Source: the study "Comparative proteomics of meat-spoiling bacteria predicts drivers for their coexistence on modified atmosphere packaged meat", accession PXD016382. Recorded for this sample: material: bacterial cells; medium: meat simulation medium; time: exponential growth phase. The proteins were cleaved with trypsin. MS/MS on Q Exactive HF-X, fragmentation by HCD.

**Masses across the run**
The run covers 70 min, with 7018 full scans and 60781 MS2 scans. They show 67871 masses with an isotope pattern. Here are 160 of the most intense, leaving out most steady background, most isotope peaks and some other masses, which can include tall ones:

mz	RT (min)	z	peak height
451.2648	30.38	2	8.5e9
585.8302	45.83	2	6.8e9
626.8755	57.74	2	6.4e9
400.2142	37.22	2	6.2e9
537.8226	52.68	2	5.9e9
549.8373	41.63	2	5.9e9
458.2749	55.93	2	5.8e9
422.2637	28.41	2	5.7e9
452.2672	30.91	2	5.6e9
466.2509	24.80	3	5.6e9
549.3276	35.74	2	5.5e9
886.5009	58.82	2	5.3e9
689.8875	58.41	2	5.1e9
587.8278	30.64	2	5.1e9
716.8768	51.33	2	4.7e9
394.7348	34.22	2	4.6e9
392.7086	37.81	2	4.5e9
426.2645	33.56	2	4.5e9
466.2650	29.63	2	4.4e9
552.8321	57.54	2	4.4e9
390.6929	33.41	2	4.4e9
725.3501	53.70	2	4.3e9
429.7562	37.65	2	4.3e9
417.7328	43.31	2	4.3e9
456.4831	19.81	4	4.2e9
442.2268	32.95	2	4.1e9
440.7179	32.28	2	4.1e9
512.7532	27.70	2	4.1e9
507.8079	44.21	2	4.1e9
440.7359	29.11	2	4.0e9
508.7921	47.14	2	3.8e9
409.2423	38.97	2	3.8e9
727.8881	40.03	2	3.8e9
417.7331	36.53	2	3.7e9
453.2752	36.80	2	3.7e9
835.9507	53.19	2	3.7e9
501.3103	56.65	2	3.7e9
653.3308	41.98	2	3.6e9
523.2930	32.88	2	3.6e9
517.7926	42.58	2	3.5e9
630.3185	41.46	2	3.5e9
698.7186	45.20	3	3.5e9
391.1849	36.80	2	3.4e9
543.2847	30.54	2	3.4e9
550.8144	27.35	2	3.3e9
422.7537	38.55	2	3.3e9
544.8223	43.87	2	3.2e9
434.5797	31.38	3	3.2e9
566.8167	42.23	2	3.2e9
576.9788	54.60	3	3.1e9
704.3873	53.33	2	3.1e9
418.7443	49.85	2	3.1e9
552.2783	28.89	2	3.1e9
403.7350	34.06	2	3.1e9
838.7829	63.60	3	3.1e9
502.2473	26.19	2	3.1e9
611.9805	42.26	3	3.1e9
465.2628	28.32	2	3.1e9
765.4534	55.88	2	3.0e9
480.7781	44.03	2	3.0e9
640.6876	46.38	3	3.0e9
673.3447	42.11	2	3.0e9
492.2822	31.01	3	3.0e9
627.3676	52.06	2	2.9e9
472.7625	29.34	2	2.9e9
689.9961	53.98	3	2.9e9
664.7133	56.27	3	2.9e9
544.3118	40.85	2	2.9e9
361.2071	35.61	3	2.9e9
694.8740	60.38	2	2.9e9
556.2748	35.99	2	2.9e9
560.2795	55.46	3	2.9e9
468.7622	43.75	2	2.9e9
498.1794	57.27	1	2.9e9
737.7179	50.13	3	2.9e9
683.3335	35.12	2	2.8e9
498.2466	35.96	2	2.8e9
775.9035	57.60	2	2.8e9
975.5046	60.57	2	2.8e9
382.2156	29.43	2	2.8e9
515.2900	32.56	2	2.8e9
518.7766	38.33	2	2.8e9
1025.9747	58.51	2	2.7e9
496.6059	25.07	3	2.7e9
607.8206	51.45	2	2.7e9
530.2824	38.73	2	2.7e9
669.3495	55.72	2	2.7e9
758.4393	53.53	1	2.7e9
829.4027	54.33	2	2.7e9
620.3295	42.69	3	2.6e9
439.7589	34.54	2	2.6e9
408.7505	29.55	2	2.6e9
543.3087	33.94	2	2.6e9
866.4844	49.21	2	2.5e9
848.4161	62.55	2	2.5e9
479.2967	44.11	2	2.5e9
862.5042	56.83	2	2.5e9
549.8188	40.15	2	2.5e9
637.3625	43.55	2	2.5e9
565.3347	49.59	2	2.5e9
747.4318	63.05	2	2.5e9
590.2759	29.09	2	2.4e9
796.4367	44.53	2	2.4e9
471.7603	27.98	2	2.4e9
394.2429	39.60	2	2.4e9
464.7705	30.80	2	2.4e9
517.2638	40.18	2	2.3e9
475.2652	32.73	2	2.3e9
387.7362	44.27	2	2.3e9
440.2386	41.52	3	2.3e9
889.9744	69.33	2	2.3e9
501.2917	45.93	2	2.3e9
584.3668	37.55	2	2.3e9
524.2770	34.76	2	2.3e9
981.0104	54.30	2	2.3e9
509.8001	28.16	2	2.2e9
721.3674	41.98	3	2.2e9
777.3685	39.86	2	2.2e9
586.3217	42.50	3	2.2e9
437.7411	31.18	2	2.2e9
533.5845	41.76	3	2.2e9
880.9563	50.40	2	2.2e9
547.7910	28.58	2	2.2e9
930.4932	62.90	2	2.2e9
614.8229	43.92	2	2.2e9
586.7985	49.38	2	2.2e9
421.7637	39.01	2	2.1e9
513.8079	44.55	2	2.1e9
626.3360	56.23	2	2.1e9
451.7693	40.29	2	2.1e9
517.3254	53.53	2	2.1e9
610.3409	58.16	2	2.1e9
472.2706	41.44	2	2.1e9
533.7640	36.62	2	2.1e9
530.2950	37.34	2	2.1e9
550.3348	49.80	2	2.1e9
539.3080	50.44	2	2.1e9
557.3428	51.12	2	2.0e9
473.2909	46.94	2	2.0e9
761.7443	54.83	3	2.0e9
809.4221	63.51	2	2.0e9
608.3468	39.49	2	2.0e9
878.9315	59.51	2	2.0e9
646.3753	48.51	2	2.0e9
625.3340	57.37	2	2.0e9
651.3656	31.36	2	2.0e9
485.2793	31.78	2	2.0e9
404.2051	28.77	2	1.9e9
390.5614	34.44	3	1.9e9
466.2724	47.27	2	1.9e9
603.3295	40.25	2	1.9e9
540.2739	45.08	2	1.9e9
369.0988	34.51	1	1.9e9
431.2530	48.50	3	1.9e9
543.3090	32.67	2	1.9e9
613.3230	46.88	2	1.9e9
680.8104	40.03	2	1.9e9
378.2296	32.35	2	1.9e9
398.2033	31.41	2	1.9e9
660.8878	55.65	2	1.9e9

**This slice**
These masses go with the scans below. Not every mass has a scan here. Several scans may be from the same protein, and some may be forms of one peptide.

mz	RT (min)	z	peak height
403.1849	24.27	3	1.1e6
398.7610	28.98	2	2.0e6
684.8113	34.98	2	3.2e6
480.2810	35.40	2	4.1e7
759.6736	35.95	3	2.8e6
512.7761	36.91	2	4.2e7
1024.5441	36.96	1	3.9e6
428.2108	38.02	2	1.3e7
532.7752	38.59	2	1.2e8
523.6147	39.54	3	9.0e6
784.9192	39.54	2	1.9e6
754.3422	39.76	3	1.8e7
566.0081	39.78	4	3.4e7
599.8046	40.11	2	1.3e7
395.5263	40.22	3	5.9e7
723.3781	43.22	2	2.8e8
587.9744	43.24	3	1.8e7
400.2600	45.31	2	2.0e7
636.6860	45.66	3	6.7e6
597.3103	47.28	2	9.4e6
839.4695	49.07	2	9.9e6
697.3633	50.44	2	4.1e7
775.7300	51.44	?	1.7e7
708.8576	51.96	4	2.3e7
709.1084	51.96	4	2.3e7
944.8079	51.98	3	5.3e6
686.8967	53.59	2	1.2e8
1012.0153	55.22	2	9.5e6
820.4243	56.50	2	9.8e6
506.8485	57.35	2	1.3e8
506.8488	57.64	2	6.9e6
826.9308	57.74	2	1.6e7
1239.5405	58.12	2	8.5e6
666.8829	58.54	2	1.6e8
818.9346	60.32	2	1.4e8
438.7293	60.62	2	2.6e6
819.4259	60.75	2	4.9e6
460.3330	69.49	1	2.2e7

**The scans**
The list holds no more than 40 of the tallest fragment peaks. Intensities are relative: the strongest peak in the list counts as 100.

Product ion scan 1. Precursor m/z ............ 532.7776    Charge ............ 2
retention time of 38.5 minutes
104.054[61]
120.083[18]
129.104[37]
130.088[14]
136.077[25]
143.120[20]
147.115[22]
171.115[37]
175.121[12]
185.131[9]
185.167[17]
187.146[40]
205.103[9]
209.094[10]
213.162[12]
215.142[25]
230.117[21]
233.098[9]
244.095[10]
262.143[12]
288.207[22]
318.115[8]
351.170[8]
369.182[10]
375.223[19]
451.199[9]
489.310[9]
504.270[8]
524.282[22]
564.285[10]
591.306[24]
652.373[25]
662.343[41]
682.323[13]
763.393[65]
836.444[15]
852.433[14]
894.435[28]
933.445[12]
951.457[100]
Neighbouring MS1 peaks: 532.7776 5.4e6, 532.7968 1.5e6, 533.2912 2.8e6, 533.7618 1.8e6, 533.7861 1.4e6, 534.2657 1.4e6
Best candidate: IGMTASELDK
Match confidence: secure
Other contenders: none close
From: Aminopeptidase P family protein (KII88_07060, A0AB35G0I1)
Ions assigned: [(951.457, "y9"), (763.393, "y7"), (104.054, "Imm-M"), (662.343, "y6"), (171.115, "b2"), (129.104, "y1-H2O"), (894.435, "y8"), (591.306, "y5"), (147.115, "y1"), (143.120, "a2"), (130.088, "y1-NH3"), (262.143, "y2"), (933.445, "y9-H2O"), (233.098, "int MT"), (205.103, "int MT-CO"), (504.270, "y4")]

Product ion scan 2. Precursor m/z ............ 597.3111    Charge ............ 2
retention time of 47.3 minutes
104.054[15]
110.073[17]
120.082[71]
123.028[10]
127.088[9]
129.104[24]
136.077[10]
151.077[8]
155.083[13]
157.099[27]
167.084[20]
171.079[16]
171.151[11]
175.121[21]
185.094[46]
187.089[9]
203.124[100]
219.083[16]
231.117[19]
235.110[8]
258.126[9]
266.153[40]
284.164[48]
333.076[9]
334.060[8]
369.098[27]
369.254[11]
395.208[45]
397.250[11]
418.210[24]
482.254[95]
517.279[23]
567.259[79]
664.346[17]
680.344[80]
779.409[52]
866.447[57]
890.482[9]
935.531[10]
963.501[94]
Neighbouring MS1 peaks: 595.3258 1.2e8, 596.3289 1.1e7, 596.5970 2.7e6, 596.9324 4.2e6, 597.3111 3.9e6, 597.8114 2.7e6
Best candidate: MVPSVLGDYGR
Match confidence: secure
Other contenders: none close
From: Gfo/Idh/MocA family oxidoreductase (KIJ07_06595, A0ABS7V3W6)
Ions assigned: [(203.124, "a2"), (482.254, "y9²⁺"), (963.501, "y9"), (680.344, "y6"), (567.259, "y5"), (866.447, "y8"), (779.409, "y7"), (284.164, "int VPS"), (185.094, "int PS"), (395.208, "y3"), (266.153, "int VPS-H2O"), (157.099, "int PS-CO"), (175.121, "y1"), (167.084, "int PS-H2O"), (231.117, "b2"), (104.054, "Imm-M"), (397.250, "int PSVL"), (136.077, "Imm-Y")]

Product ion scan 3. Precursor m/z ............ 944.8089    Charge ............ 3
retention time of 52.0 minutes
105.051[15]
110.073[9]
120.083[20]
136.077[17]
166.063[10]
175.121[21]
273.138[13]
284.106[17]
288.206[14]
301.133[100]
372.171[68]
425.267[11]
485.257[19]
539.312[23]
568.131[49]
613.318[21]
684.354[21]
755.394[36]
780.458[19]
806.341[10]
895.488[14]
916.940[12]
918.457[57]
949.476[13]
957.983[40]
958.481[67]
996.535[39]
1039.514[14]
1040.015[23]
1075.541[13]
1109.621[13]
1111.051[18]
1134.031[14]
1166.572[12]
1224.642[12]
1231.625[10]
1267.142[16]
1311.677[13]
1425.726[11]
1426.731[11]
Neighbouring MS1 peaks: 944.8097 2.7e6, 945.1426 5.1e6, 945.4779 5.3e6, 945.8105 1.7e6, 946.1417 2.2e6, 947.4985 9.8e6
Best candidate: YHALQAAYPSASFNSDITDQINHLR
Match confidence: secure
Other contenders: none close
From: Aminopeptidase P family protein (KII88_07060, A0AB35G0I1)
Ions assigned: [(301.133, "b2"), (372.171, "b3"), (958.481, "y17²⁺ iso1"), (918.457, "b8"), (957.983, "y17²⁺"), (996.535, "y8"), (755.394, "b7"), (539.312, "y4"), (1040.015, "y18²⁺ iso1"), (175.121, "y1"), (684.354, "b6"), (613.318, "b5"), (120.083, "Imm-F"), (780.458, "y6"), (485.257, "b4"), (136.077, "Imm-Y"), (288.206, "y2"), (1039.514, "y18²⁺"), (895.488, "y7"), (1311.677, "y11"), (1109.621, "y9"), (949.476, "y17-NH3²⁺"), (273.138, "a2"), (1224.642, "y10"), (425.267, "y3"), (1426.731, "y12 iso1"), (1425.726, "y12"), (110.073, "Imm-H")]

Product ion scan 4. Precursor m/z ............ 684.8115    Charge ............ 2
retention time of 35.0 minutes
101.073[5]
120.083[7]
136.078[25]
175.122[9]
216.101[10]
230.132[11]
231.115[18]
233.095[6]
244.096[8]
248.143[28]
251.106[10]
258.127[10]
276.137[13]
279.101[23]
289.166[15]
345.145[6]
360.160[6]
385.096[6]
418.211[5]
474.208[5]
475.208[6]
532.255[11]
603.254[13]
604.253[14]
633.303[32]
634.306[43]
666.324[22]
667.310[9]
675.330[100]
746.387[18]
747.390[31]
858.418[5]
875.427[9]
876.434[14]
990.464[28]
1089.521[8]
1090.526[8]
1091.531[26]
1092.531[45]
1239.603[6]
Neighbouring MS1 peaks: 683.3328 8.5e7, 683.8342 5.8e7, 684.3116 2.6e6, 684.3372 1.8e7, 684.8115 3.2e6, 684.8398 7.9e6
Best candidate: none found

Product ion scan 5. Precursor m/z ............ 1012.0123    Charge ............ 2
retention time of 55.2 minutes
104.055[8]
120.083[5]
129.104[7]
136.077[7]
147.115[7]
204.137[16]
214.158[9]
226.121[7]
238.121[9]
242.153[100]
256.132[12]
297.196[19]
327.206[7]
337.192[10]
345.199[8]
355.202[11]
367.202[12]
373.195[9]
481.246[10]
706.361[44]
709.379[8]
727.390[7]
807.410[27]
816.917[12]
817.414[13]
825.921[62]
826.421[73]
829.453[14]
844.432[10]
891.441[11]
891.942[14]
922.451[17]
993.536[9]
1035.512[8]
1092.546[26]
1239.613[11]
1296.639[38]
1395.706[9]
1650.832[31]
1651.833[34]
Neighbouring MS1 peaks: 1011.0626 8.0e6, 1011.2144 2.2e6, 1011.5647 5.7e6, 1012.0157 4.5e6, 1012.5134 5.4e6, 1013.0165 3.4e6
Best candidate: AGIMPGTVGFGLDTPQNYGK
Match confidence: secure
Other contenders: none close
From: Gfo/Idh/MocA family oxidoreductase (KIJ07_06595, A0ABS7V3W6)
Ions assigned: [(242.153, "b3"), (826.421, "y16²⁺ iso1"), (825.921, "y16²⁺"), (706.361, "y6"), (1296.639, "y12"), (1651.833, "y16 iso1"), (1650.832, "y16"), (807.410, "y7"), (1092.546, "y10"), (204.137, "y2"), (891.942, "y17²⁺ iso1"), (817.414, "y16-NH3²⁺"), (256.132, "int PGT"), (367.202, "y3"), (816.917, "y16-H2O²⁺"), (355.202, "int PGTV"), (891.441, "y17²⁺"), (1239.613, "y11"), (481.246, "y4"), (373.195, "b4"), (238.121, "int PGT-H2O"), (214.158, "a3"), (1395.706, "y13"), (709.379, "b8-H2O"), (104.055, "Imm-M"), (345.199, "a4"), (226.121, "int PQ"), (147.115, "y1"), (129.104, "y1-H2O"), (136.077, "Imm-Y"), (727.390, "b8"), (120.083, "Imm-F")]

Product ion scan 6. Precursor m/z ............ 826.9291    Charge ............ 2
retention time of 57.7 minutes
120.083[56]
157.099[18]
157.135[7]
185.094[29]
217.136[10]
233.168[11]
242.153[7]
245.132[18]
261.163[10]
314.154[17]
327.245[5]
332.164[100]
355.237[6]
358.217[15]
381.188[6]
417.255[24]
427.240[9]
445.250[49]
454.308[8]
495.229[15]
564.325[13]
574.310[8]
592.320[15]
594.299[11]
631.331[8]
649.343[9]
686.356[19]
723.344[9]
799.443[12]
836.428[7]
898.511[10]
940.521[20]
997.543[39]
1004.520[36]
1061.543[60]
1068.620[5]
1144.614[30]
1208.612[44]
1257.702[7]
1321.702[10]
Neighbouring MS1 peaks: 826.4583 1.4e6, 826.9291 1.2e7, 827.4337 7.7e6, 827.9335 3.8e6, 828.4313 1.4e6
Best candidate: SPFLFGPALEVNSM(ox)K
Match confidence: secure
Other contenders: none close
From: Aminopeptidase P family protein (KII88_07060, A0AB35G0I1)
Ions assigned: [(332.164, "b3"), (1061.543, "y10"), (120.083, "Imm-F"), (445.250, "b4"), (1208.612, "y11"), (997.543, "y10-CH4SO"), (1004.520, "y9"), (1144.614, "y11-CH4SO"), (185.094, "b2"), (417.255, "a4"), (940.521, "y9-CH4SO"), (157.099, "a2"), (245.132, "int PF"), (314.154, "b3-H2O"), (358.217, "int PFL"), (592.320, "b5"), (495.229, "y4"), (564.325, "a5"), (233.168, "int FL-CO"), (594.299, "y5"), (1321.702, "y12"), (217.136, "int PF-CO"), (261.163, "int FL"), (723.344, "y6"), (649.343, "b6"), (427.240, "b4-H2O"), (631.331, "b6-H2O"), (574.310, "b5-H2O"), (836.428, "y7"), (1257.702, "y12-CH4SO"), (381.188, "y3")]

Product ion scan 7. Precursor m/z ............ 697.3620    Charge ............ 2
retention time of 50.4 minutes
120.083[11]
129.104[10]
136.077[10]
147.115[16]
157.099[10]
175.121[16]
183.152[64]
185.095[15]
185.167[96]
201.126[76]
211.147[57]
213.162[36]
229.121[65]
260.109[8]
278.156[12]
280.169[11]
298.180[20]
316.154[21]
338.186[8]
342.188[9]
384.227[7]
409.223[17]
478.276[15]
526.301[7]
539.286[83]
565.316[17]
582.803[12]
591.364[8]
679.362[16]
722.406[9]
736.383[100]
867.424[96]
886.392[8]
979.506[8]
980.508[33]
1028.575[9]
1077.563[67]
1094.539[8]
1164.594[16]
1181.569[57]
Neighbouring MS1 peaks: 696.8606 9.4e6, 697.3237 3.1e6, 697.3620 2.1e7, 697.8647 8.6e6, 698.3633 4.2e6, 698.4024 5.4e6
Best candidate: LVSDEQMLTVMK
Match confidence: probable
Other contenders: none close
From: Gfo/Idh/MocA family oxidoreductase (KIJ07_06595, A0ABS7V3W6)
Ions assigned: [(185.167, "a2"), (1181.569, "y10"), (213.162, "b2"), (147.115, "y1"), (478.276, "y4"), (278.156, "y2"), (129.104, "y1-H2O"), (722.406, "y6"), (979.506, "y8"), (591.364, "y5"), (1094.539, "y9")]
Probable second peptide in the scan: DLSPLMGNGVAYR [z=2] - y1 175.121, b2 229.121, b3 316.154, y2 338.186, y3 409.223, y5 565.316, y6 679.362, y7 736.383, y8 867.424, y9 980.508, y10 1077.563, y11 1164.594

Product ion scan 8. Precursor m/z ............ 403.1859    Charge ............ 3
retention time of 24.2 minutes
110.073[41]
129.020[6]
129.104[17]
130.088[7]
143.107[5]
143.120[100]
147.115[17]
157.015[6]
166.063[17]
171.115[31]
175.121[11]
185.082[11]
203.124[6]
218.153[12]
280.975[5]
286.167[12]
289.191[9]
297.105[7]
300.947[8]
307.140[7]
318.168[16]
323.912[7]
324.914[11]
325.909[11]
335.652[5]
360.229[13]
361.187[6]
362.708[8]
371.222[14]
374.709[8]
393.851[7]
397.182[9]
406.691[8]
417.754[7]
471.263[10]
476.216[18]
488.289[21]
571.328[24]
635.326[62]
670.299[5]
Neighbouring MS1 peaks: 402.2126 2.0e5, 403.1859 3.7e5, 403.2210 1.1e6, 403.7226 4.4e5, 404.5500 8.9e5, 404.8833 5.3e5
Best candidate: (fo)-HMVAAGHDADR
Match confidence: probable
Other contenders: none close
From: Aminopeptidase P family protein (KII88_07060, A0AB35G0I1)
Ions assigned: [(110.073, "Imm-H"), (476.216, "y4"), (166.063, "b1"), (175.121, "y1"), (397.182, "precursor-H2O³⁺"), (406.691, "y8²⁺"), (297.105, "b2"), (307.140, "y5²⁺"), (361.187, "y3"), (670.299, "y6"), (335.652, "y6²⁺")]

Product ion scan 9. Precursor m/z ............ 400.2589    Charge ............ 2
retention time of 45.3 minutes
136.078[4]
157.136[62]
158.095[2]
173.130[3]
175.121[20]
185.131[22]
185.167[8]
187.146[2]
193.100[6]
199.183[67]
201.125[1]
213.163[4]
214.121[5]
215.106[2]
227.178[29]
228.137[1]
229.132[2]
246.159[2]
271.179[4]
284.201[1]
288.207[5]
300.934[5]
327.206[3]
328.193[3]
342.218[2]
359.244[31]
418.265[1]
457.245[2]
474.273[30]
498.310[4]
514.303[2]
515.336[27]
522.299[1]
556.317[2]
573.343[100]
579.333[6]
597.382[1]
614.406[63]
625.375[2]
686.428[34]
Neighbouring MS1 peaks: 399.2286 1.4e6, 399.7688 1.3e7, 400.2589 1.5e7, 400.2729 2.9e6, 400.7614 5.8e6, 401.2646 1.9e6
Best candidate: ILVDLAR
Match confidence: secure
Other contenders: none close
From: Gfo/Idh/MocA family oxidoreductase (KIJ07_06595, A0ABS7V3W6)
Ions assigned: [(573.343, "y5"), (199.183, "a2"), (157.136, "int LA-CO"), (686.428, "y6"), (359.244, "y3"), (474.273, "y4"), (227.178, "b2"), (185.131, "int LA"), (175.121, "y1"), (185.167, "int LV-CO"), (213.163, "int LV"), (328.193, "int LVD"), (158.095, "y1-NH3"), (246.159, "y2"), (229.132, "y2-NH3"), (342.218, "y3-NH3"), (457.245, "y4-NH3"), (556.317, "y5-NH3"), (215.106, "int VD")]

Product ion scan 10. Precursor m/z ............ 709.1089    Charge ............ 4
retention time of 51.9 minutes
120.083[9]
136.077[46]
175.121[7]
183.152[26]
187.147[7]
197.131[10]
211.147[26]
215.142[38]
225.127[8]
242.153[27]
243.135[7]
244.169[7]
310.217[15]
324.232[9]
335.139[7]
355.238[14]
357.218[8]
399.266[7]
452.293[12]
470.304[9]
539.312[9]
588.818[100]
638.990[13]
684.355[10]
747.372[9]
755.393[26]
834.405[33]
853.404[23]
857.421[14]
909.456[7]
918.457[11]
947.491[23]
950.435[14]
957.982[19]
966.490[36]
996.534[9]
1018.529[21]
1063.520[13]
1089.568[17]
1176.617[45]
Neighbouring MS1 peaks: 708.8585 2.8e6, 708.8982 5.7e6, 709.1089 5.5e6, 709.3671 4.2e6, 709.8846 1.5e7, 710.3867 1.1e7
Best candidate: YHALQAAYPSASFNSDITDQINHLR at M+1
Match confidence: probable
Other contenders: none close
From: Aminopeptidase P family protein (KII88_07060, A0AB35G0I1)
Ions assigned: [(136.077, "Imm-Y"), (755.393, "b7"), (957.982, "y17²⁺"), (857.421, "y15-NH3²⁺"), (638.990, "y17³⁺"), (918.457, "b8"), (684.355, "b6"), (996.534, "y8"), (120.083, "Imm-F"), (539.312, "y4"), (909.456, "y16²⁺"), (175.121, "y1"), (243.135, "b4²⁺")]

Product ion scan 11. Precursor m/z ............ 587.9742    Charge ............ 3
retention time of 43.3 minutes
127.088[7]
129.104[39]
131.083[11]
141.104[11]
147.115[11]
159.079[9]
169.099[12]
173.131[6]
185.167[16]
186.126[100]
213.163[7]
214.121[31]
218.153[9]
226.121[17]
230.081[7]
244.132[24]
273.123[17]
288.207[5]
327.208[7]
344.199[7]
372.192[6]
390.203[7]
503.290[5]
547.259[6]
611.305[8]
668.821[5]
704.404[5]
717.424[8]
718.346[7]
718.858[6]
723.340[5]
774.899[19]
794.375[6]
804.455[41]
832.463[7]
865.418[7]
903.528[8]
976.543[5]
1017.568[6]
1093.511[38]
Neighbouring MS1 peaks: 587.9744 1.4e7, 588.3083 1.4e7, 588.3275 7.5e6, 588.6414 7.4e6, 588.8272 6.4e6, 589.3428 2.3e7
Best candidate: NVLVDKPMAANFDEAK
Match confidence: secure
Other contenders: none close
From: Gfo/Idh/MocA family oxidoreductase (KIJ07_06595, A0ABS7V3W6)
Ions assigned: [(186.126, "a2"), (129.104, "y1-H2O"), (1093.511, "y10"), (214.121, "b2"), (244.132, "int DK"), (774.899, "y14²⁺"), (185.167, "int VL-CO"), (147.115, "y1"), (218.153, "y2"), (611.305, "y11²⁺"), (865.418, "y8"), (213.163, "int VL"), (327.208, "b3"), (547.259, "y10²⁺"), (794.375, "y7"), (723.340, "y6"), (668.821, "y12²⁺")]
Probable second peptide in the scan: SANVSTLLNEK [z=2] - b2 159.079, b3 273.123, b4 372.192, y3 390.203, y4 503.290, y6 717.424, y7 804.455, y8 903.528, y9 1017.568

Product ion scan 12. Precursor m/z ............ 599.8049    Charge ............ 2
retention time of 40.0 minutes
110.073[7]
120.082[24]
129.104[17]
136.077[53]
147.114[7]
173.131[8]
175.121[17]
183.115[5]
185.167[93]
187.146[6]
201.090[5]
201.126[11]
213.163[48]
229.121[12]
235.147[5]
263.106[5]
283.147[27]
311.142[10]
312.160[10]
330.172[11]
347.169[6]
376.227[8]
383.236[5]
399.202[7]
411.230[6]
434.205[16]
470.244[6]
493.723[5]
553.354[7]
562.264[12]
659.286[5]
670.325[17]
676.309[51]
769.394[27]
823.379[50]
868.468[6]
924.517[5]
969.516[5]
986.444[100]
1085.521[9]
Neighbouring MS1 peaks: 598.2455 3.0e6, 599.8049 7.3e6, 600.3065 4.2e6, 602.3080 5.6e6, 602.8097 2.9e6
Best candidate: LVYFNQSGDR
Match confidence: secure
Other contenders: none close
From: Gfo/Idh/MocA family oxidoreductase (KIJ07_06595, A0ABS7V3W6)
Ions assigned: [(986.444, "y8"), (185.167, "a2"), (136.077, "Imm-Y"), (676.309, "y6"), (823.379, "y7"), (213.163, "b2"), (283.147, "int YF-CO"), (120.082, "Imm-F"), (175.121, "y1"), (434.205, "y4"), (562.264, "y5"), (311.142, "int YF"), (1085.521, "y9"), (376.227, "b3"), (347.169, "y3"), (659.286, "y6-NH3"), (493.723, "y8²⁺")]

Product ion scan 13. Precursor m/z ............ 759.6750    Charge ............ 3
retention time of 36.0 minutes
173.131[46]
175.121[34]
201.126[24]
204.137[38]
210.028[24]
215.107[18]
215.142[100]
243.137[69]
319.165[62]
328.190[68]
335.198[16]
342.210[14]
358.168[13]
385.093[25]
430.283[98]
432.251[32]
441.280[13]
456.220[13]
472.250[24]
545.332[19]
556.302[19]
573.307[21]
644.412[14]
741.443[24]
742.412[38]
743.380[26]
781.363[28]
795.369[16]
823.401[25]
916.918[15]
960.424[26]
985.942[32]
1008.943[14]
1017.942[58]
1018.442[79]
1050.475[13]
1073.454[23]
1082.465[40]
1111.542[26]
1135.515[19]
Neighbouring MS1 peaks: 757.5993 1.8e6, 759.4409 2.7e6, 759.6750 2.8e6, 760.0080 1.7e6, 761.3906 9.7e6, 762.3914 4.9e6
Best candidate: IEDSGYM(ox)SHDGFVSYTHTSK
Match confidence: probable
Other contenders: none close
From: Aminopeptidase P family protein (KII88_07060, A0AB35G0I1)
Ions assigned: [(215.142, "a2"), (1018.442, "y18²⁺ iso1"), (243.137, "b2"), (1017.942, "y18²⁺"), (1082.465, "y19²⁺"), (985.942, "y18-CH4SO²⁺"), (960.424, "y17²⁺"), (823.401, "y7"), (472.250, "y4"), (1073.454, "y19-H2O²⁺"), (573.307, "y5"), (335.198, "y3"), (916.918, "y16²⁺"), (1008.943, "y18-H2O²⁺"), (358.168, "b3")]

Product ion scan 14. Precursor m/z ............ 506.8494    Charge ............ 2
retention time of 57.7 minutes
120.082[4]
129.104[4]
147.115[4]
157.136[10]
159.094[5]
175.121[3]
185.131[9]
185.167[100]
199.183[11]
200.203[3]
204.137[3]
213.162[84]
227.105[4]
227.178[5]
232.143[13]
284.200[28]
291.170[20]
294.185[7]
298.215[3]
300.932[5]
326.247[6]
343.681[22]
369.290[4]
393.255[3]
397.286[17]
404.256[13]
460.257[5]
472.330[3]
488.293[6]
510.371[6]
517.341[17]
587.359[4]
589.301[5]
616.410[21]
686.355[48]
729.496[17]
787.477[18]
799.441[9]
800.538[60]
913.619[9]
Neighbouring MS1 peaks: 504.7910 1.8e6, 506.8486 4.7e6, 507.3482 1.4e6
Best candidate: VLALVLISGK
Match confidence: secure
Other contenders: none close
From: Aminopeptidase P family protein (KII88_07060, A0AB35G0I1)
Ions assigned: [(185.167, "a2"), (213.162, "b2"), (800.538, "y8"), (284.200, "b3"), (616.410, "y6"), (291.170, "y3"), (729.496, "y7"), (397.286, "b4"), (517.341, "y5"), (404.256, "y4"), (199.183, "int LI-CO"), (157.136, "int LA-CO"), (913.619, "y9"), (185.131, "int LA"), (326.247, "int LVL"), (227.178, "int LI"), (369.290, "a4"), (147.115, "y1"), (129.104, "y1-H2O"), (204.137, "y2"), (298.215, "int LAL")]

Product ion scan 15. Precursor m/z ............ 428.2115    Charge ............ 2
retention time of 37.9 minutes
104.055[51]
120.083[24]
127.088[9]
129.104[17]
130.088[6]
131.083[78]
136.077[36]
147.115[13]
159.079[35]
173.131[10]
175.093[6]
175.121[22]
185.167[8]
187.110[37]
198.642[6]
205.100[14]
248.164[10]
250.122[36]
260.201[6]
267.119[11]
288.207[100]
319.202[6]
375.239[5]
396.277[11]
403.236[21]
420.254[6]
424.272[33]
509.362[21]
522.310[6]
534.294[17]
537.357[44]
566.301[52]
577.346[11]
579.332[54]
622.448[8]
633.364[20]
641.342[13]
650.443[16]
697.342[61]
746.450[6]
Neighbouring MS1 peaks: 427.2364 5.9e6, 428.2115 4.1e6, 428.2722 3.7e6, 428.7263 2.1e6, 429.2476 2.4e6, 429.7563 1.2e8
Best candidate: SAMYDLR
Match confidence: secure
Other contenders: none close
From: Gfo/Idh/MocA family oxidoreductase (KIJ07_06595, A0ABS7V3W6)
Ions assigned: [(288.207, "y2"), (131.083, "a2"), (697.342, "y5"), (566.301, "y4"), (104.055, "Imm-M"), (136.077, "Imm-Y"), (159.079, "b2"), (175.121, "y1"), (403.236, "y3")]
Probable second peptide in the scan: GRPIIIVNTATK [z=3] - y1 147.115, y2 248.164, y3 319.202, b4 424.272, y5 534.294, b5 537.357, y6 633.364, b6 650.443, y7 746.450

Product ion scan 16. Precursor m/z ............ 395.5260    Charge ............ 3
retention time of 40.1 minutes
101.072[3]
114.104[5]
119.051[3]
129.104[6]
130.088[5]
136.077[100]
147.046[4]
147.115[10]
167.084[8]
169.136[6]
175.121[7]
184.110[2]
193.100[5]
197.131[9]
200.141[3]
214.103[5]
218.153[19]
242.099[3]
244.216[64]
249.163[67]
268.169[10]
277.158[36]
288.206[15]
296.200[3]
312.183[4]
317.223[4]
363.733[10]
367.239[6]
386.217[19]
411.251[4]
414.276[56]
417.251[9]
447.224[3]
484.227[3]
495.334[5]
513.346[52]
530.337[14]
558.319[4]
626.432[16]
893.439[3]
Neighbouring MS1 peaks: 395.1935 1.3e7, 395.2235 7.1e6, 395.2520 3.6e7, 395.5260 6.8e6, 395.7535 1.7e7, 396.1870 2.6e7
Best candidate: AGYGDYFVHR
Match confidence: secure
Other contenders: none close
From: Aminopeptidase P family protein (KII88_07060, A0AB35G0I1)
Ions assigned: [(136.077, "Imm-Y"), (175.121, "y1"), (558.319, "y4"), (411.251, "y3"), (312.183, "y2"), (893.439, "y7"), (101.072, "a2"), (447.224, "y7²⁺")]
Probable second peptide in the scan: YLVPVAK [z=2] - y1 147.115, y2 218.153, b2 277.158, y3 317.223, y4 414.276, y5 513.346, y6 626.432

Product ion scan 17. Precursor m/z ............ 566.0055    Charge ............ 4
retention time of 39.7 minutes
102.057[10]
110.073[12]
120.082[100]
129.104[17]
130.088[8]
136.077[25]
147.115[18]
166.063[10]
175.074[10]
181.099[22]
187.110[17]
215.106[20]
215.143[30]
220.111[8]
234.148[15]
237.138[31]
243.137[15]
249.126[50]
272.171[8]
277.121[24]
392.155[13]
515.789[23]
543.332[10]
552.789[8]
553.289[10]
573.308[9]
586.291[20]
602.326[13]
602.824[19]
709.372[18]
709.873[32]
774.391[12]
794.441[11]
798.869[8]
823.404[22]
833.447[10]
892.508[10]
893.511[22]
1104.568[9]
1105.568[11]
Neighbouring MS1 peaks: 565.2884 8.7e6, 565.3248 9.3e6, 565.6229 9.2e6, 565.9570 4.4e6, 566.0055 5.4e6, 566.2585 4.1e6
Against scan 13, this peptide measures about 16.01 Da lighter. The peaks in common include scan 13's b2, y5 and y7.
Best candidate: IEDSGYMSHDGFVSYTHTSK
Match confidence: probable
Other contenders: none close
From: Aminopeptidase P family protein (KII88_07060, A0AB35G0I1)
Ions assigned: [(120.082, "Imm-F"), (215.143, "a2"), (136.077, "Imm-Y"), (823.404, "y7"), (147.115, "y1"), (129.104, "y1-H2O"), (243.137, "b2"), (234.148, "y2"), (110.073, "Imm-H"), (102.057, "Imm-E"), (573.308, "y5"), (130.088, "y1-NH3"), (798.869, "y14²⁺")]

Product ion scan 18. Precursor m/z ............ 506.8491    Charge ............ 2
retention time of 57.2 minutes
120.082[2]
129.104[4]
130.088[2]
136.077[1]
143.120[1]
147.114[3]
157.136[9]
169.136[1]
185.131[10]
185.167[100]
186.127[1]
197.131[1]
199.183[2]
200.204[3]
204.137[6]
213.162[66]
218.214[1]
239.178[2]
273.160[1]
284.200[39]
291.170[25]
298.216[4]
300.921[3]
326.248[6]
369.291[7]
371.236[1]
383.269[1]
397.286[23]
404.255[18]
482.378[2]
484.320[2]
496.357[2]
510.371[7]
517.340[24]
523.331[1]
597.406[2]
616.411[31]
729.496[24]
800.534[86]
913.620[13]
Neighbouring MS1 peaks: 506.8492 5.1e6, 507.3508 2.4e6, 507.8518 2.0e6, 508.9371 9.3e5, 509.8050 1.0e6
Same precursor as scan 14 and at about the same time. Shared peaks include scan 14's y2, y3, y4, y5, y6, y7, y8 and y9.
Best candidate: VLALVLISGK
Match confidence: secure
Other contenders: none close
From: Aminopeptidase P family protein (KII88_07060, A0AB35G0I1)
Ions assigned: [(185.167, "a2"), (800.534, "y8"), (213.162, "b2"), (284.200, "b3"), (616.411, "y6"), (291.170, "y3"), (517.340, "y5"), (729.496, "y7"), (397.286, "b4"), (404.255, "y4"), (913.620, "y9"), (185.131, "int LA"), (157.136, "int LA-CO"), (369.291, "a4"), (204.137, "y2"), (326.248, "int LVL"), (298.216, "int LAL"), (129.104, "y1-H2O"), (147.114, "y1"), (130.088, "y1-NH3"), (496.357, "b5"), (273.160, "y3-H2O"), (371.236, "int LISG"), (186.127, "y2-H2O")]

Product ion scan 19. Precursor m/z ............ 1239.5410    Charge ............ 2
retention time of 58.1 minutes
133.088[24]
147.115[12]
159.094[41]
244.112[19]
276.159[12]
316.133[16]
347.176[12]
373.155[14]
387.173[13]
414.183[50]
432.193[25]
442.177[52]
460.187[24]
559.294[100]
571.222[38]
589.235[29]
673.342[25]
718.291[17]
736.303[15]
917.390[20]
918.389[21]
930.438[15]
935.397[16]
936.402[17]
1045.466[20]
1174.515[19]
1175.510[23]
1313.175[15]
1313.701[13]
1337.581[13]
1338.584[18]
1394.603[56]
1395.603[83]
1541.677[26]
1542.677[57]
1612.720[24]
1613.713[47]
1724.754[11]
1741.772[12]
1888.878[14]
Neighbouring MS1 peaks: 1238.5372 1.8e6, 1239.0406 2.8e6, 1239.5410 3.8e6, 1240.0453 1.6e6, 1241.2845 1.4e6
Best candidate: ESGWEFQAFGYEDQENPWEK at M+2
Match confidence: secure
Other contenders: none close
From: Aminopeptidase P family protein (KII88_07060, A0AB35G0I1)
Ions assigned: [(559.294, "y4"), (1395.603, "y11 iso1"), (1542.677, "y12 iso1"), (1394.603, "y11"), (442.177, "b4-H2O"), (1613.713, "y13 iso1"), (159.094, "Imm-W"), (571.222, "b5-H2O"), (589.235, "b5"), (1541.677, "y12"), (673.342, "y5"), (432.193, "a4"), (460.187, "b4"), (1612.720, "y13"), (1175.510, "y9 iso1"), (918.389, "b8-NH3"), (917.390, "b8-H2O"), (1045.466, "y8"), (1174.515, "y9"), (244.112, "int GW"), (1338.584, "y10 iso1"), (936.402, "b8 iso1"), (718.291, "b6-H2O"), (316.133, "int WE"), (935.397, "b8"), (736.303, "b6"), (930.438, "y7"), (373.155, "int GWE"), (1337.581, "y10"), (347.176, "int FQA"), (147.115, "y1"), (276.159, "y2")]

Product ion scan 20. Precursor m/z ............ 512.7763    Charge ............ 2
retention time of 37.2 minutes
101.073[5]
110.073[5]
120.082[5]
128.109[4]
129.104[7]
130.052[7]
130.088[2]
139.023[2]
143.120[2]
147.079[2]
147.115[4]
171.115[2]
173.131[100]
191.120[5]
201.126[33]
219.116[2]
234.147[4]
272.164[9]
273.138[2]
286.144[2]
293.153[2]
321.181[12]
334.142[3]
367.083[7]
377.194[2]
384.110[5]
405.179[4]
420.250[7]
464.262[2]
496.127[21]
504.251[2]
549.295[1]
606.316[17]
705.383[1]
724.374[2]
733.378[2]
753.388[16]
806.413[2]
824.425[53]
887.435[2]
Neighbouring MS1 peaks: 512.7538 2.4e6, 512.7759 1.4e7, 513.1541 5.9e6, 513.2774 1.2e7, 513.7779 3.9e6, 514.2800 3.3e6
Best candidate: TVAFGEVSSK
Match confidence: secure
Other contenders: none close
From: Aminopeptidase P family protein (KII88_07060, A0AB35G0I1)
Ions assigned: [(173.131, "a2"), (824.425, "y8"), (201.126, "b2"), (606.316, "y6"), (753.388, "y7"), (321.181, "y3"), (272.164, "b3"), (129.104, "y1-H2O"), (420.250, "y4"), (191.120, "int AF-CO"), (120.082, "Imm-F"), (405.179, "int AFGE"), (147.115, "y1"), (234.147, "y2"), (334.142, "int FGE"), (219.116, "int AF"), (377.194, "y7²⁺"), (286.144, "int GEV"), (806.413, "y8-H2O"), (130.088, "y1-NH3"), (143.120, "int VA-CO"), (171.115, "int VA"), (549.295, "y5")]

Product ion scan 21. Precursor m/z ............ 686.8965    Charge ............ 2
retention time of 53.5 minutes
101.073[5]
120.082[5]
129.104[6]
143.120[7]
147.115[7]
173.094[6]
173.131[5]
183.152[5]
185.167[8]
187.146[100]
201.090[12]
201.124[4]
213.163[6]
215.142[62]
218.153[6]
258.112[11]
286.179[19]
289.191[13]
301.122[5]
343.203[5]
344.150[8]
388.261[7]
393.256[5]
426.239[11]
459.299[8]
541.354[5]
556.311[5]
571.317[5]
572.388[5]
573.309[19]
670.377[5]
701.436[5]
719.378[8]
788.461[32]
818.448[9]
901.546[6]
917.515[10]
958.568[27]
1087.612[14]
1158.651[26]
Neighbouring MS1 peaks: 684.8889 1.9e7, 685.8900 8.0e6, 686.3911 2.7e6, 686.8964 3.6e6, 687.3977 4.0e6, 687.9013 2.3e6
Best candidate: TLAEGISELAVAAK
Match confidence: secure
Other contenders: none close
From: Aminopeptidase P family protein (KII88_07060, A0AB35G0I1)
Ions assigned: [(187.146, "a2"), (215.142, "b2"), (788.461, "y8"), (958.568, "y10"), (1158.651, "y12"), (286.179, "b3"), (1087.612, "y11"), (289.191, "y3"), (201.090, "int AE"), (258.112, "int AEG"), (459.299, "y5"), (388.261, "y4"), (147.115, "y1"), (129.104, "y1-H2O"), (173.094, "int AE-CO"), (901.546, "y9"), (218.153, "y2"), (572.388, "y6"), (571.317, "y12-NH3²⁺"), (201.124, "y2-NH3")]

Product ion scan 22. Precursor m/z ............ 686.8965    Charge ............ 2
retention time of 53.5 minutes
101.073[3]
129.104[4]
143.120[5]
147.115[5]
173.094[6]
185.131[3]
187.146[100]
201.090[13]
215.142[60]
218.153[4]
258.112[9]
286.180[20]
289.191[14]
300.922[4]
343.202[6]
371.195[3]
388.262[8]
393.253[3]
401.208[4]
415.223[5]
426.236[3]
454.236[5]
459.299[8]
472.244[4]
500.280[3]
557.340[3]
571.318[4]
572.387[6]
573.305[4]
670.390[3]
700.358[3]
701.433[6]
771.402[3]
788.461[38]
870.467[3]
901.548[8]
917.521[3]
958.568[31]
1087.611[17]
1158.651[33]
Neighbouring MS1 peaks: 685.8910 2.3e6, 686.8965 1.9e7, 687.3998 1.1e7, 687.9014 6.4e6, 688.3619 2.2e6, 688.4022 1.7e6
Same precursor as scan 21 and at about the same time. The peaks in common include scan 21's y4, y5, y6, y8, y9, y10, y11 and y12.
Best candidate: TLAEGISELAVAAK
Match confidence: secure
Other contenders: none close
From: Aminopeptidase P family protein (KII88_07060, A0AB35G0I1)
Ions assigned: [(187.146, "a2"), (215.142, "b2"), (788.461, "y8"), (1158.651, "y12"), (958.568, "y10"), (286.180, "b3"), (1087.611, "y11"), (289.191, "y3"), (201.090, "int AE"), (258.112, "int AEG"), (388.262, "y4"), (459.299, "y5"), (901.548, "y9"), (572.387, "y6"), (173.094, "int AE-CO"), (701.433, "y7"), (147.115, "y1"), (415.223, "b4"), (454.236, "b5-H2O"), (218.153, "y2"), (571.318, "y12-NH3²⁺"), (472.244, "b5"), (129.104, "y1-H2O"), (401.208, "int SELA"), (371.195, "int LAEG"), (185.131, "int LA")]

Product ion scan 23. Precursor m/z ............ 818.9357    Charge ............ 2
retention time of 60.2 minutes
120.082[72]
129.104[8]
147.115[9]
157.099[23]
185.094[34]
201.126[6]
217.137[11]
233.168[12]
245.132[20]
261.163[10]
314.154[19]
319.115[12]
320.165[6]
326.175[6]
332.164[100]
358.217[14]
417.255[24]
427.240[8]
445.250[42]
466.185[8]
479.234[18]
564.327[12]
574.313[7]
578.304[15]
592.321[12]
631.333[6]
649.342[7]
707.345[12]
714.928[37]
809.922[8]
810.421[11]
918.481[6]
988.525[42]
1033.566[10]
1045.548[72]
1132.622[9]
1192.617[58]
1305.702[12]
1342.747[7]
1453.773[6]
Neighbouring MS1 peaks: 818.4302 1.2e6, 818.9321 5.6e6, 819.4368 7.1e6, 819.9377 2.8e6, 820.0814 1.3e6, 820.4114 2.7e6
Against scan 6, this peptide measures about 15.99 Da lighter. The peaks in common include that scan's b2, b3, b4, b5 and b6. Moved by the same mass: that scan's y4 to 479.234, y5 to 578.304, y6 to 707.345, y9 to 988.525, y10 to 1045.548.
Best candidate: SPFLFGPALEVNSMK
Match confidence: secure
Other contenders: none close
From: Aminopeptidase P family protein (KII88_07060, A0AB35G0I1)
Ions assigned: [(332.164, "b3"), (120.082, "Imm-F"), (1045.548, "y10"), (1192.617, "y11"), (445.250, "b4"), (988.525, "y9"), (185.094, "b2"), (417.255, "a4"), (157.099, "a2"), (245.132, "int PF"), (314.154, "b3-H2O"), (479.234, "y4"), (578.304, "y5"), (358.217, "int PFL"), (233.168, "int FL-CO"), (1305.702, "y12"), (564.327, "a5"), (592.321, "b5"), (707.345, "y6"), (217.137, "int PF-CO"), (810.421, "precursor-NH3²⁺"), (261.163, "int FL"), (147.115, "y1"), (427.240, "b4-H2O"), (129.104, "y1-H2O"), (809.922, "precursor-H2O²⁺"), (649.342, "b6"), (574.313, "b5-H2O"), (631.333, "b6-H2O")]

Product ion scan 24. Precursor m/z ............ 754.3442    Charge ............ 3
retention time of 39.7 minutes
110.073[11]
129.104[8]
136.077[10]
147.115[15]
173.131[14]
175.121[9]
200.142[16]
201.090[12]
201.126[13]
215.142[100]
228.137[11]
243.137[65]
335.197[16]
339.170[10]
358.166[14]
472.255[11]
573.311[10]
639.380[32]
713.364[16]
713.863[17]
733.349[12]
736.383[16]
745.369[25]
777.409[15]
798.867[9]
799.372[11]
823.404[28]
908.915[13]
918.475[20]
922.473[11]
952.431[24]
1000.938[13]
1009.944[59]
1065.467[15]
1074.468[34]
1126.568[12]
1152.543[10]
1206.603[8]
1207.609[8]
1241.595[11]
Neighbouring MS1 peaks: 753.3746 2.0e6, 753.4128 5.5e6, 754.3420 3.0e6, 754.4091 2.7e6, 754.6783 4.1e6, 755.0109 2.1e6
The same neutral mass as scan 17, at another charge and at about the same time. Recurring here: scan 17's b2, y1, y5, y7 and y14²⁺.
Best candidate: IEDSGYMSHDGFVSYTHTSK
Match confidence: secure
Other contenders: none close
From: Aminopeptidase P family protein (KII88_07060, A0AB35G0I1)
Ions assigned: [(215.142, "a2"), (243.137, "b2"), (1009.944, "y18²⁺"), (1074.468, "y19²⁺"), (823.404, "y7"), (952.431, "y17²⁺"), (335.197, "y3"), (147.115, "y1"), (1065.467, "y19-H2O²⁺"), (358.166, "b3"), (1000.938, "y18-H2O²⁺"), (908.915, "y16²⁺"), (733.349, "y13²⁺"), (1126.568, "y10"), (472.255, "y4"), (799.372, "y14²⁺ iso1"), (922.473, "y8"), (1241.595, "y11"), (110.073, "Imm-H"), (573.311, "y5"), (136.077, "Imm-Y"), (798.867, "y14²⁺"), (129.104, "y1-H2O")]

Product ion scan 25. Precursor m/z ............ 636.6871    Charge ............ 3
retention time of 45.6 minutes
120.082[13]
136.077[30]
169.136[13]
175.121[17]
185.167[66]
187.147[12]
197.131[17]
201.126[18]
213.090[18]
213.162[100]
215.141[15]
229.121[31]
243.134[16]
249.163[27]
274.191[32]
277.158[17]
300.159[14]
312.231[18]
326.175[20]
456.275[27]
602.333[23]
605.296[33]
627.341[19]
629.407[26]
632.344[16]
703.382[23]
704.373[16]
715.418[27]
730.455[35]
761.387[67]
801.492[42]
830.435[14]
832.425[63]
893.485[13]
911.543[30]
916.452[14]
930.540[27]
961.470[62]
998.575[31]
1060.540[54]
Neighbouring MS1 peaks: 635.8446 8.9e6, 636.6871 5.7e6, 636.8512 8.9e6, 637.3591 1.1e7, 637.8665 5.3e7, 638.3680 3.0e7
Best candidate: EIHAVTLEAQLAAQSQAK
Match confidence: probable
Other contenders: none close
From: Aminopeptidase P family protein (KII88_07060, A0AB35G0I1)
Ions assigned: [(703.382, "y7"), (326.175, "b6²⁺"), (201.126, "y2-NH3"), (632.344, "y6"), (243.134, "b2"), (215.141, "a2"), (893.485, "b8")]
Probable second peptide in the scan: VLVEAGVSEDVR [z=2] - y1 175.121, b2 213.162, y2 274.191, b3 312.231, y5 605.296, y7 761.387, y8 832.425, y9 961.470, y10 1060.540

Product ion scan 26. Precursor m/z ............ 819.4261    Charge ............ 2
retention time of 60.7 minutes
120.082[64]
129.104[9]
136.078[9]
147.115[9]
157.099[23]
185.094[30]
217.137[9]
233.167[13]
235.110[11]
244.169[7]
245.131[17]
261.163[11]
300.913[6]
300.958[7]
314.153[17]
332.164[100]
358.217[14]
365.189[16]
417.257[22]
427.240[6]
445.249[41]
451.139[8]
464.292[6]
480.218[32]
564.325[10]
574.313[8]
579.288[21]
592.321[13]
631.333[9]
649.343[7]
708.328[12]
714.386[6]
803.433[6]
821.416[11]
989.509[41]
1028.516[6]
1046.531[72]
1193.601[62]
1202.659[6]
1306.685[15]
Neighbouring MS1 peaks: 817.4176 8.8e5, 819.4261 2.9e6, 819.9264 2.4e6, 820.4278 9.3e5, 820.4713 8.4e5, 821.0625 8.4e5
Compared with scan 23, this peptide measures about 0.98 Da heavier. Shared peaks include scan 23's b2, b3, b4, b5, b6 and y1. Moved by the same mass: scan 23's y4 to 480.218, y5 to 579.288, y6 to 708.328, y9 to 989.509, y10 to 1046.531.
Best candidate: SPFLFGPALEVN(deam)SMK
Match confidence: secure
Other contenders: none close
From: Aminopeptidase P family protein (KII88_07060, A0AB35G0I1)
Ions assigned: [(332.164, "b3"), (1046.531, "y10"), (120.082, "Imm-F"), (1193.601, "y11"), (989.509, "y9"), (445.249, "b4"), (480.218, "y4"), (185.094, "b2"), (157.099, "a2"), (417.257, "a4"), (579.288, "y5"), (314.153, "b3-H2O"), (245.131, "int PF"), (365.189, "y3"), (1306.685, "y12"), (358.217, "int PFL"), (592.321, "b5"), (233.167, "int FL-CO"), (708.328, "y6"), (261.163, "int FL"), (821.416, "y7"), (564.325, "a5"), (129.104, "y1-H2O"), (217.137, "int PF-CO"), (147.115, "y1"), (631.333, "b6-H2O"), (574.313, "b5-H2O"), (649.343, "b6"), (427.240, "b4-H2O"), (1028.516, "y10-H2O")]

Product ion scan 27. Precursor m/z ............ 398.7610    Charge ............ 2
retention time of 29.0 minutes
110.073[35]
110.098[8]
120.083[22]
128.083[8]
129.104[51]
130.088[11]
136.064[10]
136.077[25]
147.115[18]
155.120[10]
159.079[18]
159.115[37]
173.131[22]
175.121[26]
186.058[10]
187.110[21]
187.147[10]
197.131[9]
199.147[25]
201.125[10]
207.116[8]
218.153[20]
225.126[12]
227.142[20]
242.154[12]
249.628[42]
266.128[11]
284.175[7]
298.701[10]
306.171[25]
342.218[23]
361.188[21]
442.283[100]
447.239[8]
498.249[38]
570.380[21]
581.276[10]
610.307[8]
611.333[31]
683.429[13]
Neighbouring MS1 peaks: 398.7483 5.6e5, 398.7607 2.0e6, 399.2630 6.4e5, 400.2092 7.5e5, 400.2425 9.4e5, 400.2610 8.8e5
Best candidate: LIQPGIR
Match confidence: favoured
Other contenders: none close
From: Transcriptional regulator, TetR family (C122C_1747, A0ABM9VAX0), if the peptide is right
Ions assigned: [(442.283, "y4"), (175.121, "y1"), (342.218, "y6²⁺"), (683.429, "y6")]

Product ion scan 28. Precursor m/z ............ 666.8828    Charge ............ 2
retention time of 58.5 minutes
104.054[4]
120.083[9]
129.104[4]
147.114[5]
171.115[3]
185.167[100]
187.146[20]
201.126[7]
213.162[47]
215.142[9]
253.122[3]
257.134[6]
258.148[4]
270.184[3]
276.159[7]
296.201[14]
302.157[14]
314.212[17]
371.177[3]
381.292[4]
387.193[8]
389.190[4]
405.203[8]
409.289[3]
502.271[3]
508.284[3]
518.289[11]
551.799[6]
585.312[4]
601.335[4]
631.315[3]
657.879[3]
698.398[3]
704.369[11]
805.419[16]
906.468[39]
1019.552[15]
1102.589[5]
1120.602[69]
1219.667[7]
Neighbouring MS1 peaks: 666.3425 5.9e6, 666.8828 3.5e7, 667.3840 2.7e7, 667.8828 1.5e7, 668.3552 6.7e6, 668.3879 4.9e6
Best candidate: IVTLTTWLEEK
Match confidence: secure
Other contenders: none close
From: Aminopeptidase P family protein (KII88_07060, A0AB35G0I1)
Ions assigned: [(185.167, "a2"), (1120.602, "y9"), (213.162, "b2"), (906.468, "y7"), (187.146, "int TL-CO"), (314.212, "b3"), (805.419, "y6"), (1019.552, "y8"), (296.201, "b3-H2O"), (704.369, "y5"), (518.289, "y4"), (215.142, "int TL"), (387.193, "y3-H2O"), (405.203, "y3"), (276.159, "y2"), (201.126, "int VT"), (1219.667, "y10"), (551.799, "y9-H2O²⁺"), (1102.589, "y9-H2O"), (147.114, "y1"), (258.148, "y2-H2O"), (601.335, "y10-H2O²⁺"), (129.104, "y1-H2O"), (389.190, "int TTW"), (409.289, "b4-H2O"), (502.271, "int LTTW"), (657.879, "precursor-H2O²⁺"), (371.177, "int TTW-H2O")]

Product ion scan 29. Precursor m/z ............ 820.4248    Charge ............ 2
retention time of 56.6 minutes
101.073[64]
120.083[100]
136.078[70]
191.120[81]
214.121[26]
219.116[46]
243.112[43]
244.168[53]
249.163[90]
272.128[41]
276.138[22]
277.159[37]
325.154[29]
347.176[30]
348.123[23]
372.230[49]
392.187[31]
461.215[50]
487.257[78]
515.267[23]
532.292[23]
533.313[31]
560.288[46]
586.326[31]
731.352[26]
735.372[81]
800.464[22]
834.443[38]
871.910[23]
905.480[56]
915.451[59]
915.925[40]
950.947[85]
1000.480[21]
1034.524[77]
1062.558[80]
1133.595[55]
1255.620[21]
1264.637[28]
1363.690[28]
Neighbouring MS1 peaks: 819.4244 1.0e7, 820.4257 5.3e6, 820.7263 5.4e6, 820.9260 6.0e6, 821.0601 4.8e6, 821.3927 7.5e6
Best candidate: IYDSVFDTLVN(deam)GAPK
Match confidence: secure
Other contenders: none close
From: Gfo/Idh/MocA family oxidoreductase (KIJ07_06595, A0ABS7V3W6)
Ions assigned: [(120.083, "Imm-F"), (249.163, "a2"), (1062.558, "y10"), (487.257, "y5"), (136.078, "Imm-Y"), (244.168, "y2"), (372.230, "y4"), (272.128, "int VN(deam)G"), (277.159, "b2"), (586.326, "y6"), (392.187, "b3"), (1363.690, "y13"), (800.464, "y8")]

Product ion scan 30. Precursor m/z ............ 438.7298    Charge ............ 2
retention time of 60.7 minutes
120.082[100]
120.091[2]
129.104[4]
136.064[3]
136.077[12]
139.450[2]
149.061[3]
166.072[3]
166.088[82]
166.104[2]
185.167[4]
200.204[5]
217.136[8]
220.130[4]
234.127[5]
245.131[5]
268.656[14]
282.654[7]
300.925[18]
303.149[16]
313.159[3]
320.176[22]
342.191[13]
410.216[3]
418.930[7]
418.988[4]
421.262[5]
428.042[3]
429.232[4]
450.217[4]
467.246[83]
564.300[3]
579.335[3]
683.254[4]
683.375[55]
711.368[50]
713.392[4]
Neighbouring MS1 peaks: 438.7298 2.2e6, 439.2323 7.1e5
Best candidate: unassigned

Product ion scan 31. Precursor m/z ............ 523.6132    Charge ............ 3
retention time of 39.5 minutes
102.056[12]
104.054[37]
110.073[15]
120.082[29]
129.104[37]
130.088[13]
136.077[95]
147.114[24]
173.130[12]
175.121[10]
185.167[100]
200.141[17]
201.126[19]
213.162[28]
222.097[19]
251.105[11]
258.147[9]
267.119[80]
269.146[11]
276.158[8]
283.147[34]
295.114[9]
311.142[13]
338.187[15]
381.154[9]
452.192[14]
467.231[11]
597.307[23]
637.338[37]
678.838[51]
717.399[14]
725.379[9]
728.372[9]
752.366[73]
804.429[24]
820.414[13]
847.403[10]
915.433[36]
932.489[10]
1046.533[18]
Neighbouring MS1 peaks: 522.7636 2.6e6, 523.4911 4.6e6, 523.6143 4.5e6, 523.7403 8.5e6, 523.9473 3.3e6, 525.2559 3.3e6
Relative to scan 12, the neutral mass is about 370.22 Da heavier. Recurring here: that scan's b2. Moved by the same mass, divided by the ion's charge: scan 12's y3 to 717.399 (y6 here), y4 to 804.429 (y7 here), y5 to 932.489 (y8 here), y6 to 1046.533 (y9 here), y8²⁺ to 678.838 (y11²⁺ here).
Best candidate: LVYFNQSGDRIEK
Match confidence: secure
Other contenders: none close
From: Gfo/Idh/MocA family oxidoreductase (KIJ07_06595, A0ABS7V3W6)
Ions assigned: [(185.167, "a2"), (136.077, "Imm-Y"), (678.838, "y11²⁺"), (637.338, "b5"), (129.104, "y1-H2O"), (283.147, "int YF-CO"), (120.082, "Imm-F"), (213.162, "b2"), (147.114, "y1"), (804.429, "y7"), (597.307, "y10²⁺"), (1046.533, "y9"), (717.399, "y6"), (311.142, "int YF"), (130.088, "y1-NH3"), (102.056, "Imm-E"), (932.489, "y8"), (258.147, "y2-H2O"), (728.372, "y12²⁺"), (276.158, "y2")]

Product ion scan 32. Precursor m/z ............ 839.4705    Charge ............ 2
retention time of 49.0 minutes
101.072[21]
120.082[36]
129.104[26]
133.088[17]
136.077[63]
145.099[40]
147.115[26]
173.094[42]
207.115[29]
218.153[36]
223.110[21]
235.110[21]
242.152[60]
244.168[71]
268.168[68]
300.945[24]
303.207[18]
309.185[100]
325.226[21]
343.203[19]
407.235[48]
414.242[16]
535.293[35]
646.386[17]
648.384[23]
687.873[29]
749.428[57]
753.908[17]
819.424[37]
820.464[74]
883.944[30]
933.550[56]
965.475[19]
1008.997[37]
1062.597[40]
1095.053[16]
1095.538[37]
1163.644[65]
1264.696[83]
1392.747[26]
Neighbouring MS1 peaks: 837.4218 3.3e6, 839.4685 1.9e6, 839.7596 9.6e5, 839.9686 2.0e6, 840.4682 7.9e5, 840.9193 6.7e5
Best candidate: ATIQTTELATIQYPK
Match confidence: secure
Other contenders: none close
From: Gfo/Idh/MocA family oxidoreductase (KIJ07_06595, A0ABS7V3W6)
Ions assigned: [(1264.696, "y11"), (820.464, "y7"), (244.168, "y2"), (268.168, "b3-H2O"), (1163.644, "y10"), (136.077, "Imm-Y"), (242.152, "int IQ"), (749.428, "y6"), (933.550, "y8"), (407.235, "y3"), (173.094, "b2"), (1062.597, "y9"), (145.099, "a2"), (535.293, "y4"), (687.873, "y12-H2O²⁺"), (147.115, "y1"), (1392.747, "y12"), (129.104, "y1-H2O"), (648.384, "y5"), (101.072, "Imm-Q"), (343.203, "int TIQ"), (414.242, "b4")]

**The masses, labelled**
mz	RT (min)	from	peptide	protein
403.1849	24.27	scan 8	(fo)-HMVAAGHDADR	Aminopeptidase P family protein (A0AB35G0I1)
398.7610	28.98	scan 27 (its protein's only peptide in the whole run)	LIQPGIR (uncertain)	Transcriptional regulator, TetR family (A0ABM9VAX0), if the peptide is right (rests on one peptide)
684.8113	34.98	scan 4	unknown	-
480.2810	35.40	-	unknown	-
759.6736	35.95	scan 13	IEDSGYM(ox)SHDGFVSYTHTSK	Aminopeptidase P family protein (A0AB35G0I1)
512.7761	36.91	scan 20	TVAFGEVSSK	Aminopeptidase P family protein (A0AB35G0I1)
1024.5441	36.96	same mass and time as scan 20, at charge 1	TVAFGEVSSK	Aminopeptidase P family protein (A0AB35G0I1)
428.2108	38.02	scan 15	SAMYDLR	Gfo/Idh/MocA family oxidoreductase (A0ABS7V3W6)
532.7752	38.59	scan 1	IGMTASELDK	Aminopeptidase P family protein (A0AB35G0I1)
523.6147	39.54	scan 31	LVYFNQSGDRIEK	Gfo/Idh/MocA family oxidoreductase (A0ABS7V3W6)
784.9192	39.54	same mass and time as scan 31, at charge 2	LVYFNQSGDRIEK	Gfo/Idh/MocA family oxidoreductase (A0ABS7V3W6)
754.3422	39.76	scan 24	IEDSGYMSHDGFVSYTHTSK	Aminopeptidase P family protein (A0AB35G0I1)
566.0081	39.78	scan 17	IEDSGYMSHDGFVSYTHTSK	Aminopeptidase P family protein (A0AB35G0I1)
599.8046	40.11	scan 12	LVYFNQSGDR	Gfo/Idh/MocA family oxidoreductase (A0ABS7V3W6)
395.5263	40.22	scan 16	AGYGDYFVHR	Aminopeptidase P family protein (A0AB35G0I1)
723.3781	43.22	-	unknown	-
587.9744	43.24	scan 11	NVLVDKPMAANFDEAK	Gfo/Idh/MocA family oxidoreductase (A0ABS7V3W6)
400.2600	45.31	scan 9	ILVDLAR	Gfo/Idh/MocA family oxidoreductase (A0ABS7V3W6)
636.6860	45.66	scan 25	EIHAVTLEAQLAAQSQAK	Aminopeptidase P family protein (A0AB35G0I1)
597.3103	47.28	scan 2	MVPSVLGDYGR	Gfo/Idh/MocA family oxidoreductase (A0ABS7V3W6)
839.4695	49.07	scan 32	ATIQTTELATIQYPK	Gfo/Idh/MocA family oxidoreductase (A0ABS7V3W6)
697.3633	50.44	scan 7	LVSDEQMLTVMK	Gfo/Idh/MocA family oxidoreductase (A0ABS7V3W6)
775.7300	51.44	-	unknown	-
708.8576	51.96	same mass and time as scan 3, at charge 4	YHALQAAYPSASFNSDITDQINHLR	Aminopeptidase P family protein (A0AB35G0I1)
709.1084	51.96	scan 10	YHALQAAYPSASFNSDITDQINHLR at M+1	Aminopeptidase P family protein (A0AB35G0I1)
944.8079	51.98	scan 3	YHALQAAYPSASFNSDITDQINHLR	Aminopeptidase P family protein (A0AB35G0I1)
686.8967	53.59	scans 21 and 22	TLAEGISELAVAAK	Aminopeptidase P family protein (A0AB35G0I1)
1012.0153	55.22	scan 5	AGIMPGTVGFGLDTPQNYGK	Gfo/Idh/MocA family oxidoreductase (A0ABS7V3W6)
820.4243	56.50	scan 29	IYDSVFDTLVN(deam)GAPK	Gfo/Idh/MocA family oxidoreductase (A0ABS7V3W6)
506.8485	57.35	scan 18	VLALVLISGK	Aminopeptidase P family protein (A0AB35G0I1)
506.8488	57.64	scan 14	VLALVLISGK	Aminopeptidase P family protein (A0AB35G0I1)
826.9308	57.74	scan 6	SPFLFGPALEVNSM(ox)K	Aminopeptidase P family protein (A0AB35G0I1)
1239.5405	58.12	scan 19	ESGWEFQAFGYEDQENPWEK at M+2	Aminopeptidase P family protein (A0AB35G0I1)
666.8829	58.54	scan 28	IVTLTTWLEEK	Aminopeptidase P family protein (A0AB35G0I1)
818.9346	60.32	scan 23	SPFLFGPALEVNSMK	Aminopeptidase P family protein (A0AB35G0I1)
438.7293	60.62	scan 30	unknown	-
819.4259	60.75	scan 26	SPFLFGPALEVN(deam)SMK	Aminopeptidase P family protein (A0AB35G0I1)
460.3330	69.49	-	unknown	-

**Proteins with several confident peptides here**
- Scans 1, 3, 6, 8, 10, 13, 14, 16, 17, 18, 19, 20, 21, 22, 23, 24, 25, 26 and 28: 12 peptides of Aminopeptidase P family protein (KII88_07060, A0AB35G0I1). These scans cover residues 6-16, 43-87, 113-137, 147-157, 165-178, 239-248, 251-278, 287-296 and 341-360 of its 365 residues.
- Scans 2, 5, 7, 9, 11, 12, 15, 29, 31 and 32: 10 peptides of Gfo/Idh/MocA family oxidoreductase (KIJ07_06595, A0ABS7V3W6). These scans cover residues 93-115, 194-200, 225-239 and 263-333 of its 349 residues.